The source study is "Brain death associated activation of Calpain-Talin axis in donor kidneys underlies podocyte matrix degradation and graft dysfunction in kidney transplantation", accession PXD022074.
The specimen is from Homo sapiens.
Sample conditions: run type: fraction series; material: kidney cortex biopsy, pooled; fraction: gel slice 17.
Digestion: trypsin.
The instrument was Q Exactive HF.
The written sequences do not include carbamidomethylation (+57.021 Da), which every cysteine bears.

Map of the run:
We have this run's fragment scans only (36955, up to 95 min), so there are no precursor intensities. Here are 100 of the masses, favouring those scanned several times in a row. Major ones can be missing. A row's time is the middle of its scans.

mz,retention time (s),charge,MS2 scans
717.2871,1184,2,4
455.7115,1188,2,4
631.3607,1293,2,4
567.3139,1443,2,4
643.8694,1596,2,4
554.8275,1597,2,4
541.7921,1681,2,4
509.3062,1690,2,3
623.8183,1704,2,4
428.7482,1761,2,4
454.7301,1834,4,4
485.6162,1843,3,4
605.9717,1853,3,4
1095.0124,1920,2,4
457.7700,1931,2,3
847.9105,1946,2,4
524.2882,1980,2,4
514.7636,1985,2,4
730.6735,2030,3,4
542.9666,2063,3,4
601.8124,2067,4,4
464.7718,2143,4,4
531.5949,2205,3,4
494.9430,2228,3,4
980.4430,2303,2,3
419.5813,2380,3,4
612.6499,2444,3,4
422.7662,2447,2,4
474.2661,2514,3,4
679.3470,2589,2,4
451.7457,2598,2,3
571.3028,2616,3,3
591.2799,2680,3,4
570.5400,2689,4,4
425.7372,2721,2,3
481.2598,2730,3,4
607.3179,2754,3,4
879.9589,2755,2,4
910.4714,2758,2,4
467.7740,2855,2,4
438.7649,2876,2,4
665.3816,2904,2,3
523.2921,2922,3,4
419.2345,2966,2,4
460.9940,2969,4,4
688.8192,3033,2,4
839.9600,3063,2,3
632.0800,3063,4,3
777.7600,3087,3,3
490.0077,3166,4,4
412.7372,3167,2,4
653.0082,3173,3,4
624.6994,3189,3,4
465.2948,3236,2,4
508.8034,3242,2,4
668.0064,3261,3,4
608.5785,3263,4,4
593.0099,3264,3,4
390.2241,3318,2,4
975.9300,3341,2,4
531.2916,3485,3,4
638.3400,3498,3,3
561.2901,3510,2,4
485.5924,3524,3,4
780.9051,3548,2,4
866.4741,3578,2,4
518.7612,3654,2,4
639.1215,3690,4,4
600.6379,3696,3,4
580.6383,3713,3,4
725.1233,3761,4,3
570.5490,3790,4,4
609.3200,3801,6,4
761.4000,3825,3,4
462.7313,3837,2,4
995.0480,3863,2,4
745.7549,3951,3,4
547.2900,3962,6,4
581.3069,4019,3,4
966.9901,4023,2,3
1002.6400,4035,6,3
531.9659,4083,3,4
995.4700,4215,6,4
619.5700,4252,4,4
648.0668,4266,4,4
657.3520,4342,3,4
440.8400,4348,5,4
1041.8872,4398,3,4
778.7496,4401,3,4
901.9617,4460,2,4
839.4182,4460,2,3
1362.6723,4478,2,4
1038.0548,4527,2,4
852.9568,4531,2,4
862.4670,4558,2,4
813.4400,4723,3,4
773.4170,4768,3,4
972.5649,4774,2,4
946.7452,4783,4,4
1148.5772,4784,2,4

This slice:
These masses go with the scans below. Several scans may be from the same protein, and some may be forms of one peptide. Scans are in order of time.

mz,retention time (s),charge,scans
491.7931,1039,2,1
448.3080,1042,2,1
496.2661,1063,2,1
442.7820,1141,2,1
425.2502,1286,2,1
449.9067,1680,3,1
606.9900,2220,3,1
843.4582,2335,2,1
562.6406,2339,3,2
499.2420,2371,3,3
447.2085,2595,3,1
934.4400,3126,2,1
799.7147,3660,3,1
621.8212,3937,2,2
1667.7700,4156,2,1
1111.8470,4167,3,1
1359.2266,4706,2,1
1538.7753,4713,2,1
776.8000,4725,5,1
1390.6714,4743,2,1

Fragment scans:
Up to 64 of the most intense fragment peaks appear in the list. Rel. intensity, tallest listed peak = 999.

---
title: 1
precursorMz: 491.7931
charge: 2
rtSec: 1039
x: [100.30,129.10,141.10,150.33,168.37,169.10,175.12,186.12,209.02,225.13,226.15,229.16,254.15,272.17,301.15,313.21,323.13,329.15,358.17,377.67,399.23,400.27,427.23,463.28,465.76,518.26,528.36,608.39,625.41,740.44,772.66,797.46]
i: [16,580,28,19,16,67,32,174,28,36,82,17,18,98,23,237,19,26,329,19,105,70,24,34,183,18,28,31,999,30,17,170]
Best match: GKGDPKKPR
Probability: 99%
Next best: none close
Identified fragments: 175.12 -> y(1), 272.17 -> y(2), 400.27 -> y(3), 528.36 -> y(4), 625.41 -> y(5), 313.21 -> y(5)++, 740.44 -> y(6), 797.46 -> y(7), 399.23 -> y(7)++, 463.28 -> y(8)++, 186.12 -> b(2), 358.17 -> b(4), 608.39 -> y(5)-NH3, 169.10 -> b(2)-NH3, 225.13 -> b(3)-H2O, 226.15 -> internal-PK, 301.15 -> internal-KGD

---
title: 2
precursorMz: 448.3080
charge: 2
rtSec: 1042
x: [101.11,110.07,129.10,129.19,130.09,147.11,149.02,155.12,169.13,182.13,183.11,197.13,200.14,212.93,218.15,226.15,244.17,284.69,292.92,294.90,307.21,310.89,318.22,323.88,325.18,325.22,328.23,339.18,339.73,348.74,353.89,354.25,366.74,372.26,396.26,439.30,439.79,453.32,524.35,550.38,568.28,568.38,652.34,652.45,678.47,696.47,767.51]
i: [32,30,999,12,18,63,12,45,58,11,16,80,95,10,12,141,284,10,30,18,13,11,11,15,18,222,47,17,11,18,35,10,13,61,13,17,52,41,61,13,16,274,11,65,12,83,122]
Best match: KAKPVKPK
Probability: 99%
Next best: none close
Identified fragments: 147.11 -> y(1), 244.17 -> y(2), 372.26 -> y(3), 568.38 -> y(5), 284.69 -> y(5)++, 696.47 -> y(6), 348.74 -> y(6)++, 767.51 -> y(7), 200.14 -> b(2), 328.23 -> b(3), 524.35 -> b(5), 652.45 -> b(6), 129.10 -> y(1)-H2O, 130.09 -> y(1)-NH3, 226.15 -> y(2)-H2O, 354.25 -> y(3)-H2O, 453.32 -> y(4)-H2O, 182.13 -> b(2)-H2O, 183.11 -> b(2)-NH3, 318.22 -> b(6)-NH3++, 366.74 -> b(7)-NH3++, 101.11 -> a(1), 439.30 -> parent-H2O++, 439.79 -> parent-NH3++, 169.13 -> internal-PV-CO, 197.13 -> internal-PV, 325.22 -> internal-KPV, 396.26 -> internal-AKPV

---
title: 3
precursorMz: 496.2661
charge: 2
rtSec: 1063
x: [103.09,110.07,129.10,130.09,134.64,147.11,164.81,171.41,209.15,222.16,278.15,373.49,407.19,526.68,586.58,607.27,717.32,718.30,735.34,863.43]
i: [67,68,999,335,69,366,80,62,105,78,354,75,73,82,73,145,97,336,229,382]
Best match: KKQAEEMK
Probability: 99%
Next best: none close
Identified fragments: 147.11 -> y(1), 278.15 -> y(2), 407.19 -> y(3), 607.27 -> y(5), 735.34 -> y(6), 863.43 -> y(7), 129.10 -> y(1)-H2O, 130.09 -> y(1)-NH3, 717.32 -> y(6)-H2O, 718.30 -> y(6)-NH3

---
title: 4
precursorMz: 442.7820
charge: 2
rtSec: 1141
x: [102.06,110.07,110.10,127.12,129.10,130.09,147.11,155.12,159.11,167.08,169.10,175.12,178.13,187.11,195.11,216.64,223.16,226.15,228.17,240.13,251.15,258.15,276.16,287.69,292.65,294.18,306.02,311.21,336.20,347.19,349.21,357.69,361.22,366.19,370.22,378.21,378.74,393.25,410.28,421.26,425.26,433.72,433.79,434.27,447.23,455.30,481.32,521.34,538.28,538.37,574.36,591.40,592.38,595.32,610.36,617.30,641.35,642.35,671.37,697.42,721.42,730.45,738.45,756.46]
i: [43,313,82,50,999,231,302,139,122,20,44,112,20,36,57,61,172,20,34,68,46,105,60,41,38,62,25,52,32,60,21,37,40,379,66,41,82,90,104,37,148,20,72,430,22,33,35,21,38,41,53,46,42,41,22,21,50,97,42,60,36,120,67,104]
Best match: (+26)-KGVVKAEK
Probability: 90%
Next best: none close
Identified fragments: 147.11 -> y(1), 276.16 -> y(2), 574.36 -> y(5), 730.45 -> y(7), 155.12 -> b(1), 311.21 -> b(3), 410.28 -> b(4), 538.37 -> b(5), 738.45 -> b(7), 129.10 -> y(1)-H2O, 130.09 -> y(1)-NH3, 258.15 -> y(2)-H2O, 195.11 -> b(2)-NH3, 294.18 -> b(3)-NH3, 393.25 -> b(4)-NH3, 521.34 -> b(5)-NH3, 591.40 -> b(6)-H2O, 592.38 -> b(6)-NH3, 721.42 -> b(7)-NH3, 361.22 -> b(7)-NH3++, 127.12 -> a(1), 434.27 -> parent-NH3++, 102.06 -> imm E

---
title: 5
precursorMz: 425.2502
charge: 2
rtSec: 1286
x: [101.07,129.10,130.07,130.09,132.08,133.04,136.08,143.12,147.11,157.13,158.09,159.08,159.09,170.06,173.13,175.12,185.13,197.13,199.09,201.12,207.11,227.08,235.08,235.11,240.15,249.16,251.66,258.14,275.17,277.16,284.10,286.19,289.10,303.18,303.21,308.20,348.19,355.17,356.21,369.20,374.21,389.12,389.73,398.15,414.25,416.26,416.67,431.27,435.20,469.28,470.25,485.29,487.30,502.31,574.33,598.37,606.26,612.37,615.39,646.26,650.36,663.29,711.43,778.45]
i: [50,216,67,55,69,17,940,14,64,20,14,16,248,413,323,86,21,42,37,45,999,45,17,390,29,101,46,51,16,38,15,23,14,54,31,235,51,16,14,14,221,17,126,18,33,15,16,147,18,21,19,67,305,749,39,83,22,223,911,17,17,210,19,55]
Best match: AYLAQRK
Probability: 99%
Next best: none close
Identified fragments: 147.11 -> y(1), 303.21 -> y(2), 431.27 -> y(3), 502.31 -> y(4), 251.66 -> y(4)++, 615.39 -> y(5), 308.20 -> y(5)++, 778.45 -> y(6), 389.73 -> y(6)++, 235.11 -> b(2), 348.19 -> b(3), 129.10 -> y(1)-H2O, 130.09 -> y(1)-NH3, 286.19 -> y(2)-NH3, 414.25 -> y(3)-NH3, 598.37 -> y(5)-NH3, 207.11 -> a(2), 157.13 -> internal-LA-CO, 185.13 -> internal-LA, 249.16 -> internal-YL-CO, 277.16 -> internal-YL, 356.21 -> internal-AQR, 101.07 -> imm Q, 136.08 -> imm Y

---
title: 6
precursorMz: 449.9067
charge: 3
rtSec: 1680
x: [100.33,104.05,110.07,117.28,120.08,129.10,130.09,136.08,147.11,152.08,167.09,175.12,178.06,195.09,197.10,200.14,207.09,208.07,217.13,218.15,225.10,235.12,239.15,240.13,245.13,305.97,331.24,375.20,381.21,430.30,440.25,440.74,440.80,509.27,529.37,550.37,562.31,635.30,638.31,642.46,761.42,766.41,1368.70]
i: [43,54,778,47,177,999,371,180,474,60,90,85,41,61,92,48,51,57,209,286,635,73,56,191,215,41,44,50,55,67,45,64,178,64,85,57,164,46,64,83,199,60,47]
Best match: SHPFIKEYQAK
Probability: 99%
Next best: none close
Identified fragments: 147.11 -> y(1), 218.15 -> y(2), 509.27 -> y(4), 638.31 -> y(5), 766.41 -> y(6), 440.25 -> y(7)++, 562.31 -> y(9)++, 225.10 -> b(2), 129.10 -> y(1)-H2O, 130.09 -> y(1)-NH3, 200.14 -> y(2)-H2O, 375.20 -> y(6)-NH3++, 207.09 -> b(2)-H2O, 197.10 -> a(2), 217.13 -> internal-PF-CO, 235.12 -> internal-HP, 245.13 -> internal-PF, 110.07 -> imm H, 120.08 -> imm F, 136.08 -> imm Y

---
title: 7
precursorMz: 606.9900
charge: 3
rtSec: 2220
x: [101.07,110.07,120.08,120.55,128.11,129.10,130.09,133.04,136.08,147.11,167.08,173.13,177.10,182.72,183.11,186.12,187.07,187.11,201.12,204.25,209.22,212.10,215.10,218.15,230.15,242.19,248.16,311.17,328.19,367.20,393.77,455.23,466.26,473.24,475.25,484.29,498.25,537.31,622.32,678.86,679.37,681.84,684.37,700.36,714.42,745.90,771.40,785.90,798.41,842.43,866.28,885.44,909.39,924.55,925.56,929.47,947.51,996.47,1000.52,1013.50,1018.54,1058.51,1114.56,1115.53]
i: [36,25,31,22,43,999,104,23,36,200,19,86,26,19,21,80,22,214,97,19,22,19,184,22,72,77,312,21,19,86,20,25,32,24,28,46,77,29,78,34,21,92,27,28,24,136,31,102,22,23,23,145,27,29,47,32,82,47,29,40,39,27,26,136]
Best match: DVLKGESAASEIRVDTK picked at isotope +1
Probability: 99%
Next best: none close
Identified fragments: 147.11 -> y(1), 248.16 -> y(2), 947.51 -> y(8), 1018.54 -> y(9), 681.84 -> y(13)++, 745.90 -> y(14)++, 215.10 -> b(2), 328.19 -> b(3), 678.86 -> b(13)++, 785.90 -> b(15)++, 129.10 -> y(1)-H2O, 130.09 -> y(1)-NH3, 230.15 -> y(2)-H2O, 714.42 -> y(6)-NH3, 1000.52 -> y(9)-H2O, 187.11 -> a(2), 484.29 -> internal-IRVD

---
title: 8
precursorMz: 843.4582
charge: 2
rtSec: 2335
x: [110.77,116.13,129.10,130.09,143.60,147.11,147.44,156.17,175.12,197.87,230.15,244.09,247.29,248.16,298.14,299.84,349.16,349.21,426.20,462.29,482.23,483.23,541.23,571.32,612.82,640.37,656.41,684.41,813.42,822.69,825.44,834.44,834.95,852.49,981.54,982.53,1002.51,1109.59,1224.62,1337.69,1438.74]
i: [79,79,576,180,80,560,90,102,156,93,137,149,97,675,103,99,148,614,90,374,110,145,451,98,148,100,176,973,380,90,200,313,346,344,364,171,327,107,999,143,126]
Best match: ALRETLPAEQDLTTK
Probability: 99%
Next best: none close
Identified fragments: 147.11 -> y(1), 248.16 -> y(2), 349.21 -> y(3), 462.29 -> y(4), 1002.51 -> y(9), 571.32 -> b(5), 684.41 -> b(6), 852.49 -> b(8), 981.54 -> b(9), 1109.59 -> b(10), 1224.62 -> b(11), 612.82 -> b(11)++, 1337.69 -> b(12), 1438.74 -> b(13), 129.10 -> y(1)-H2O, 130.09 -> y(1)-NH3, 230.15 -> y(2)-H2O, 656.41 -> a(6), 834.95 -> parent-NH3++, 244.09 -> internal-QD, 298.14 -> internal-PAE, 426.20 -> internal-PAEQ, 541.23 -> internal-PAEQD

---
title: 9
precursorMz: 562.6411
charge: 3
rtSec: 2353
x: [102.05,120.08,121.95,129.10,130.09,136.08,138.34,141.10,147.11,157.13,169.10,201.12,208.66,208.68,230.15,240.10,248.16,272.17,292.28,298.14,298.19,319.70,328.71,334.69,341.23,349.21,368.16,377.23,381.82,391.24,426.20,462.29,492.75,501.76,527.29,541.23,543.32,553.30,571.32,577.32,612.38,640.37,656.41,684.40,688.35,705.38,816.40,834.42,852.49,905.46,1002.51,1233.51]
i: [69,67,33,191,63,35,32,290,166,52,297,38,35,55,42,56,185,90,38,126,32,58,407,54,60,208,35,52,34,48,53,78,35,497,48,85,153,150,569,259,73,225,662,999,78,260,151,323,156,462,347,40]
The same neutral mass as scan 8, in a different charge state and at about the same time. Recurring here: scan 8's b(5), b(6), b(8), y(1), y(2), y(3), y(4) and y(9).
Best match: ALRETLPAEQDLTTK
Probability: 99%
Next best: none close
Identified fragments: 147.11 -> y(1), 248.16 -> y(2), 349.21 -> y(3), 462.29 -> y(4), 577.32 -> y(5), 705.38 -> y(6), 834.42 -> y(7), 905.46 -> y(8), 1002.51 -> y(9), 501.76 -> y(9)++, 341.23 -> b(3), 571.32 -> b(5), 684.40 -> b(6), 391.24 -> b(7)++, 852.49 -> b(8), 129.10 -> y(1)-H2O, 130.09 -> y(1)-NH3, 230.15 -> y(2)-H2O, 688.35 -> y(6)-NH3, 816.40 -> y(7)-H2O, 492.75 -> y(9)-H2O++, 553.30 -> b(5)-H2O, 157.13 -> a(2), 543.32 -> a(5), 656.41 -> a(6), 141.10 -> internal-PA-CO, 169.10 -> internal-PA, 298.14 -> internal-PAE, 426.20 -> internal-PAEQ, 541.23 -> internal-PAEQD, 102.05 -> imm E

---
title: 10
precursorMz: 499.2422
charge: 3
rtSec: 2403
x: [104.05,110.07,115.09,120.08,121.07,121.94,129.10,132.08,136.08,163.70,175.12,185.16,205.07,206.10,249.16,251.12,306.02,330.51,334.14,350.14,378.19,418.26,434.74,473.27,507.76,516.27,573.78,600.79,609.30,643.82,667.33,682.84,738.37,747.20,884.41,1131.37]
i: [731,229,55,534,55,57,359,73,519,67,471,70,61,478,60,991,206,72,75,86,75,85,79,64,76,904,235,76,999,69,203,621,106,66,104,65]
Best match: MFADYLAHESRR
Probability: 99%
Next best: none close
Identified fragments: 175.12 -> y(1), 418.26 -> y(3), 378.19 -> y(6)++, 434.74 -> y(7)++, 516.27 -> y(8)++, 573.78 -> y(9)++, 609.30 -> y(10)++, 682.84 -> y(11)++, 667.33 -> y(5)-NH3, 738.37 -> y(6)-NH3, 507.76 -> y(8)-NH3++, 600.79 -> y(10)-NH3++, 251.12 -> a(2), 334.14 -> internal-FAD, 350.14 -> internal-ADY, 104.05 -> imm M, 110.07 -> imm H, 120.08 -> imm F, 136.08 -> imm Y

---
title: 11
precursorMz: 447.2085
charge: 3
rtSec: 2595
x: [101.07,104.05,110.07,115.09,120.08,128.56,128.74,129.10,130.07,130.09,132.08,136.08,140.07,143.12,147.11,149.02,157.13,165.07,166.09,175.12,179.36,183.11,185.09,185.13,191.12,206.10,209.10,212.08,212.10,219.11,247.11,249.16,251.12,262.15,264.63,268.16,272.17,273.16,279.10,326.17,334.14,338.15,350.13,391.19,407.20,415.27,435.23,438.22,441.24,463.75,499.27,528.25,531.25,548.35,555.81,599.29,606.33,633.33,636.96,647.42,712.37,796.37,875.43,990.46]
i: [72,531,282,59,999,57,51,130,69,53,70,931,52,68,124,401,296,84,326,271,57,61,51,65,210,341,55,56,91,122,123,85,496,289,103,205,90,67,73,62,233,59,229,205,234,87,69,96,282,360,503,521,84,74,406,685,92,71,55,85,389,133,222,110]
Relative to scan 10, this peptide measures about 156.10 Da lighter. The peaks in common include scan 10's y(1). Shifted by that mass, divided by the ion's charge: that scan's y(3) to 262.15 (y(2) here), y(8)++ to 438.22 (y(7)++ here), y(10)++ to 531.25 (y(9)++ here).
Best match: MFADYLAHESR
Probability: 99%
Next best: none close
Identified fragments: 175.12 -> y(1), 262.15 -> y(2), 391.19 -> y(3), 528.25 -> y(4), 264.63 -> y(4)++, 599.29 -> y(5), 712.37 -> y(6), 875.43 -> y(7), 438.22 -> y(7)++, 990.46 -> y(8), 531.25 -> y(9)++, 251.12 -> a(2), 157.13 -> internal-LA-CO, 185.13 -> internal-LA, 209.10 -> internal-AH, 279.10 -> internal-DY, 334.14 -> internal-FAD, 338.15 -> internal-AHE, 350.13 -> internal-ADY, 104.05 -> imm M, 110.07 -> imm H, 120.08 -> imm F, 136.08 -> imm Y

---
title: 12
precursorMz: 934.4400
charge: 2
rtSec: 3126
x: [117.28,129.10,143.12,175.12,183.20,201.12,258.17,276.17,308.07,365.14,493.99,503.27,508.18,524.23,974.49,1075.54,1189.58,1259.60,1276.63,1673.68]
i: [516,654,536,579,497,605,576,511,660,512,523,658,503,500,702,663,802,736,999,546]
Best match: unassigned

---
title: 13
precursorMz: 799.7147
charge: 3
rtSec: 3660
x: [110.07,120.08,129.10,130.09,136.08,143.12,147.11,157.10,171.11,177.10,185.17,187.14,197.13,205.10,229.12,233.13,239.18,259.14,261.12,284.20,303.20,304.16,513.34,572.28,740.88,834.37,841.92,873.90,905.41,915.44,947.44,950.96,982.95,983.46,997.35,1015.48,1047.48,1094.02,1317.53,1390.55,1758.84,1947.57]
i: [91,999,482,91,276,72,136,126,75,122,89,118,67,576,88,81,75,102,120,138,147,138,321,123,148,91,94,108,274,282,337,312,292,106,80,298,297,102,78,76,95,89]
Best match: FGVEAFSDCLRYEM(ox)YPLGVK
Probability: 90%
Next best: none close
Identified fragments: 147.11 -> y(1), 303.20 -> y(3), 513.34 -> y(5), 873.90 -> y(14)++, 947.44 -> y(15)++, 982.95 -> y(16)++, 1047.48 -> y(17)++, 205.10 -> b(2), 304.16 -> b(3), 129.10 -> y(1)-H2O, 130.09 -> y(1)-NH3, 915.44 -> y(15)-CH4SO++, 950.96 -> y(16)-CH4SO++, 1015.48 -> y(17)-CH4SO++, 177.10 -> a(2), 157.10 -> internal-GV, 229.12 -> internal-VE, 233.13 -> internal-YP-CO, 261.12 -> internal-YP, 120.08 -> imm F, 136.08 -> imm Y
Probably co-isolated: GLILTLKGEPGGQTQAFDFYSR, 3+, precursor 800.09. Ions: 171.11 -> b(2), 284.20 -> b(3), 572.28 -> y(4), 834.37 -> y(6), 905.41 -> y(7)

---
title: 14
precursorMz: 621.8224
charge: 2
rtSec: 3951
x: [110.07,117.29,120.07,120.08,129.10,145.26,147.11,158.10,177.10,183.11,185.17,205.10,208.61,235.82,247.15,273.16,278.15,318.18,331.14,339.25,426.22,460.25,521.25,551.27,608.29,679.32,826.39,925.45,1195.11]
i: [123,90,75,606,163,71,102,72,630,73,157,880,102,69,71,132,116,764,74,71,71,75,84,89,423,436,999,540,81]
Best match: GFLVFAGCLMK
Probability: 99%
Next best: none close
Identified fragments: 147.11 -> y(1), 278.15 -> y(2), 551.27 -> y(4), 608.29 -> y(5), 679.32 -> y(6), 826.39 -> y(7), 925.45 -> y(8), 205.10 -> b(2), 318.18 -> b(3), 129.10 -> y(1)-H2O, 177.10 -> a(2), 247.15 -> internal-VF, 331.14 -> internal-GCL, 120.08 -> imm F

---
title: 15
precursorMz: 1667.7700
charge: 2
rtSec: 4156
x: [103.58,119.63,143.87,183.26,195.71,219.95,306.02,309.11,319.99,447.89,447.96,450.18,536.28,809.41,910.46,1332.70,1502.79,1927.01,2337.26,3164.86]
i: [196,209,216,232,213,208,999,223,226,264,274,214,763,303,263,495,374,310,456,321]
Best match: METYCSSGSTDTSPVIDAVTHALTATTPYTR picked at isotope +1
Probability: 60%
Next best: none close
Identified fragments: 536.28 -> y(4), 809.41 -> y(7), 910.46 -> y(8), 1332.70 -> y(12), 1502.79 -> y(14), 1927.01 -> y(18)

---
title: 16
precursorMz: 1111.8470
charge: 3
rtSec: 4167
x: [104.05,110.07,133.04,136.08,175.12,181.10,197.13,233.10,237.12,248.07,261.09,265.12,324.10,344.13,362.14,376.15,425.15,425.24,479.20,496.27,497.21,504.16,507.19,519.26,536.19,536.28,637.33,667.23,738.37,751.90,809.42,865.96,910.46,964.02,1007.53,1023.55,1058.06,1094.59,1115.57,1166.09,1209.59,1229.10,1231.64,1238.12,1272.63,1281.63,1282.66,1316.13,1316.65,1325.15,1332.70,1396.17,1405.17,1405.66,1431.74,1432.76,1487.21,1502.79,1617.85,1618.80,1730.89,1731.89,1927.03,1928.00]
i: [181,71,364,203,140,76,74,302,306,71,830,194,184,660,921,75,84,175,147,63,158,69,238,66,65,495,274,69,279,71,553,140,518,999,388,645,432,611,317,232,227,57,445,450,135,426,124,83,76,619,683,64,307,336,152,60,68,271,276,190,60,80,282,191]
Best match: METYCSSGSTDTSPVIDAVTHALTATTPYTR
Probability: 99%
Next best: none close
Identified fragments: 175.12 -> y(1), 536.28 -> y(4), 637.33 -> y(5), 738.37 -> y(6), 809.42 -> y(7), 910.46 -> y(8), 1023.55 -> y(9), 1094.59 -> y(10), 1231.64 -> y(11), 1332.70 -> y(12), 1431.74 -> y(13), 1502.79 -> y(14), 751.90 -> y(14)++, 1617.85 -> y(15), 1730.89 -> y(16), 865.96 -> y(16)++, 1927.03 -> y(18), 964.02 -> y(18)++, 1007.53 -> y(19)++, 1058.06 -> y(20)++, 1115.57 -> y(21)++, 1166.09 -> y(22)++, 1209.59 -> y(23)++, 1238.12 -> y(24)++, 1281.63 -> y(25)++, 1325.15 -> y(26)++, 1405.17 -> y(27)++, 261.09 -> b(2), 362.14 -> b(3), 519.26 -> y(4)-NH3, 1229.10 -> y(24)-H2O++, 1272.63 -> y(25)-H2O++, 1316.13 -> y(26)-H2O++, 1316.65 -> y(26)-NH3++, 1396.17 -> y(27)-H2O++, 344.13 -> b(3)-H2O, 507.19 -> b(4)-H2O, 667.23 -> b(5)-H2O, 233.10 -> a(2), 197.13 -> internal-PV, 237.12 -> internal-TY-CO, 248.07 -> internal-CS, 265.12 -> internal-TY, 324.10 -> internal-YC, 425.15 -> internal-TYC, 425.24 -> internal-PVID, 496.27 -> internal-PVIDA, 104.05 -> imm M, 110.07 -> imm H, 133.04 -> imm C(cam), 136.08 -> imm Y, 1731.89 -> y(16) isotope

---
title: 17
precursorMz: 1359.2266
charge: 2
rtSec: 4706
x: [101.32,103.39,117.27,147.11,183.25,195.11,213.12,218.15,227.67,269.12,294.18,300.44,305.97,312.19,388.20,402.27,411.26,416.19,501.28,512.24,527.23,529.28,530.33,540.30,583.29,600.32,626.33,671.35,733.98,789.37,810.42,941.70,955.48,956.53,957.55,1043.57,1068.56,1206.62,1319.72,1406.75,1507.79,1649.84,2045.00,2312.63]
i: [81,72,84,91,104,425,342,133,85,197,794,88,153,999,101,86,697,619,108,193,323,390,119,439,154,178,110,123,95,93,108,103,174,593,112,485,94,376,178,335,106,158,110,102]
Best match: (+26)-VSVVEPGNFIAATSLYSPESIQAIAK
Probability: 90%
Next best: none close
Identified fragments: 147.11 -> y(1), 218.15 -> y(2), 402.27 -> y(4), 530.33 -> y(5), 956.53 -> y(9), 1043.57 -> y(10), 1206.62 -> y(11), 1319.72 -> y(12), 1406.75 -> y(13), 1507.79 -> y(14), 1649.84 -> y(16), 213.12 -> b(2), 312.19 -> b(3), 411.26 -> b(4), 540.30 -> b(5), 955.48 -> b(9), 1068.56 -> b(10), 195.11 -> b(2)-H2O, 294.18 -> b(3)-H2O, 269.12 -> internal-PGN, 416.19 -> internal-PGNF, 529.28 -> internal-PGNFI, 600.32 -> internal-PGNFIA

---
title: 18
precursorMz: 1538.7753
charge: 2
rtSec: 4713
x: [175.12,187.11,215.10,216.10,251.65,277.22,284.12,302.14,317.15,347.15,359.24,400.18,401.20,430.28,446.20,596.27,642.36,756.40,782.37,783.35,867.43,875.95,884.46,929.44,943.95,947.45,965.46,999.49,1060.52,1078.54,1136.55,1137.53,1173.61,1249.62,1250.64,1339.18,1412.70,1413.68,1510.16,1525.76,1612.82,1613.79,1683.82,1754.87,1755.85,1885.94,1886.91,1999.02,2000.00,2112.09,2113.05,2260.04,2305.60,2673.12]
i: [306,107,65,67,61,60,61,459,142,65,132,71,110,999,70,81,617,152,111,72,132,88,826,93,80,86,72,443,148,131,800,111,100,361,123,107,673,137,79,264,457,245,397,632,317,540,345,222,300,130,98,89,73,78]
Best match: SVDVTNTTFLLMAASIYLHDQNPDAALR
Probability: 99%
Next best: none close
Identified fragments: 175.12 -> y(1), 359.24 -> y(3), 430.28 -> y(4), 642.36 -> y(6), 756.40 -> y(7), 884.46 -> y(8), 999.49 -> y(9), 1136.55 -> y(10), 1249.62 -> y(11), 1412.70 -> y(12), 1525.76 -> y(13), 1612.82 -> y(14), 1683.82 -> y(15), 1754.87 -> y(16), 1885.94 -> y(17), 1999.02 -> y(18), 2112.09 -> y(19), 187.11 -> b(2), 302.14 -> b(3), 401.20 -> b(4), 965.46 -> b(9), 1078.54 -> b(10), 867.43 -> y(8)-NH3, 284.12 -> b(3)-H2O, 947.45 -> b(9)-H2O, 1060.52 -> b(10)-H2O, 1173.61 -> b(11)-H2O, 215.10 -> internal-VD, 216.10 -> internal-TN, 317.15 -> internal-TNT

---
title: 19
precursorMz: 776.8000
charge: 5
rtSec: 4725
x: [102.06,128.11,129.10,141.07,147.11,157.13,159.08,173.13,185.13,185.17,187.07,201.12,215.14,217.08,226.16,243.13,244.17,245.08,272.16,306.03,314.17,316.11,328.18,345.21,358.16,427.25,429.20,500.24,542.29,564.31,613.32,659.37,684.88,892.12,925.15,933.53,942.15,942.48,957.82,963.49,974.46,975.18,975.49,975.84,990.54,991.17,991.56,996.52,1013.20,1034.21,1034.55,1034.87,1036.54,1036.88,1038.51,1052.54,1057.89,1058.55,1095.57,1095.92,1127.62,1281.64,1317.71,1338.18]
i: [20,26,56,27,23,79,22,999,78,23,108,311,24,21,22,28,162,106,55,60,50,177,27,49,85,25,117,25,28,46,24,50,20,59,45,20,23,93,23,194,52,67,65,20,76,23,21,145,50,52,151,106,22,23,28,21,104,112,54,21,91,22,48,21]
Best match: GEEIIHKYNLPPDLPQFIQAKVNAYNISENMYK picked at isotope +3
Probability: 35%
Next best: GEEIIHKYNLPPDLPQFIQAKVN(deam)AYNISENMYK picked at isotope +2 - 5%; GEEIIHKYNLPPDLPQFIQAKVNAYNISEN(deam)MYK picked at isotope +2 - 5%; GEEIIHKYNLPPDLPQFIQAKVNAYN(deam)ISENMYK picked at isotope +2 - 5%
Either deamidation, or the instrument picked a heavier isotope.
Identified fragments (first sequence): 147.11 -> y(1), 187.07 -> b(2), 316.11 -> b(3), 429.20 -> b(4), 996.52 -> b(17)++, 129.10 -> y(1)-H2O, 159.08 -> a(2), 102.06 -> imm E

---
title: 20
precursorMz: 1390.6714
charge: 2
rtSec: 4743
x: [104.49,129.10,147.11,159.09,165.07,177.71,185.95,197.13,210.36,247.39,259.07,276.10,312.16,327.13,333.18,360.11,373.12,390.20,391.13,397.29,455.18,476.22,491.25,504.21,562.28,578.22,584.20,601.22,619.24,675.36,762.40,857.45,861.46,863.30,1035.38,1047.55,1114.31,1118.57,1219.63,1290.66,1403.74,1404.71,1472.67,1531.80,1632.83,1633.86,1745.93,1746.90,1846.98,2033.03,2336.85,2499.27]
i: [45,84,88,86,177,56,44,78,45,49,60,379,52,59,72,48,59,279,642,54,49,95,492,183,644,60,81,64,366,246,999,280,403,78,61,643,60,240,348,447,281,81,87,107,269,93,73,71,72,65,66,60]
Best match: M(ox)QDLDEDATLTQLATAWVSLATGGEK
Probability: 99%
Next best: none close
Identified fragments: 147.11 -> y(1), 333.18 -> y(3), 390.20 -> y(4), 491.25 -> y(5), 562.28 -> y(6), 675.36 -> y(7), 762.40 -> y(8), 861.46 -> y(9), 1047.55 -> y(10), 1118.57 -> y(11), 1219.63 -> y(12), 1290.66 -> y(13), 1403.74 -> y(14), 1531.80 -> y(15), 1632.83 -> y(16), 1745.93 -> y(17), 1846.98 -> y(18), 2033.03 -> y(20), 276.10 -> b(2), 391.13 -> b(3), 504.21 -> b(4), 619.24 -> b(5), 863.30 -> b(7), 1035.38 -> b(9), 129.10 -> y(1)-H2O, 259.07 -> b(2)-NH3, 373.12 -> b(3)-H2O, 601.22 -> b(5)-H2O, 1472.67 -> b(13)-H2O, 476.22 -> a(4), 159.09 -> imm W

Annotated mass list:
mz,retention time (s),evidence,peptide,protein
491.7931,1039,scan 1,GKGDPKKPR,HMGB1 (or a close relative)
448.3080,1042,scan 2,KAKPVKPK,H1-0
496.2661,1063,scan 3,KKQAEEMK,EFHD2
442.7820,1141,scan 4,(+26)-KGVVKAEK,HMGB1 (or a close relative)
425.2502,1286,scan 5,AYLAQRK,COPE
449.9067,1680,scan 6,SHPFIKEYQAK,COPE
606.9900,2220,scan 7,DVLKGESAASEIRVDTK picked at isotope +1,RDH12
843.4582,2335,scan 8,ALRETLPAEQDLTTK,PSMA1
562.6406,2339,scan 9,ALRETLPAEQDLTTK,PSMA1
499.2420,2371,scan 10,MFADYLAHESRR,COPE
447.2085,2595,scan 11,MFADYLAHESR,COPE
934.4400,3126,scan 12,not assigned,-
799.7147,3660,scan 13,FGVEAFSDCLRYEM(ox)YPLGVK,BDH1
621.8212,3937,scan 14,GFLVFAGCLMK,BDH1
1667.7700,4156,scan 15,METYCSSGSTDTSPVIDAVTHALTATTPYTR picked at isotope +1 (uncertain),"BDH1, if the peptide is right"
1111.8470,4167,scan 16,METYCSSGSTDTSPVIDAVTHALTATTPYTR,BDH1
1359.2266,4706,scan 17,(+26)-VSVVEPGNFIAATSLYSPESIQAIAK,BDH1
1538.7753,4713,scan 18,SVDVTNTTFLLMAASIYLHDQNPDAALR,COPE
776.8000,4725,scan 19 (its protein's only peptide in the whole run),GEEIIHKYNLPPDLPQFIQAKVNAYNISENMYK picked at isotope +3 (only a guess),"NEB, if the peptide is right (rests on one peptide)"
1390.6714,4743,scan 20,M(ox)QDLDEDATLTQLATAWVSLATGGEK,COPE

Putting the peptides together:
- Scans 1 and 4: 2 peptides of High mobility group protein B1 (HMGB1, P09429). These scans cover residues 2-10 and 173-180 of its 215 residues. Each could also come from a close relative.
- Scans 5, 6, 10, 11, 18 and 20: 6 peptides of Coatomer subunit epsilon (COPE, O14579). These scans cover residues 59-65, 86-97, 111-138, 172-197 and 283-293 of its 308 residues.
- Scans 13, 14, 16 and 17: 4 peptides of D-beta-hydroxybutyrate dehydrogenase, mitochondrial (BDH1, Q02338). These scans cover residues 79-89, 213-258 and 284-314 of its 343 residues. Scan 15 may belong here too.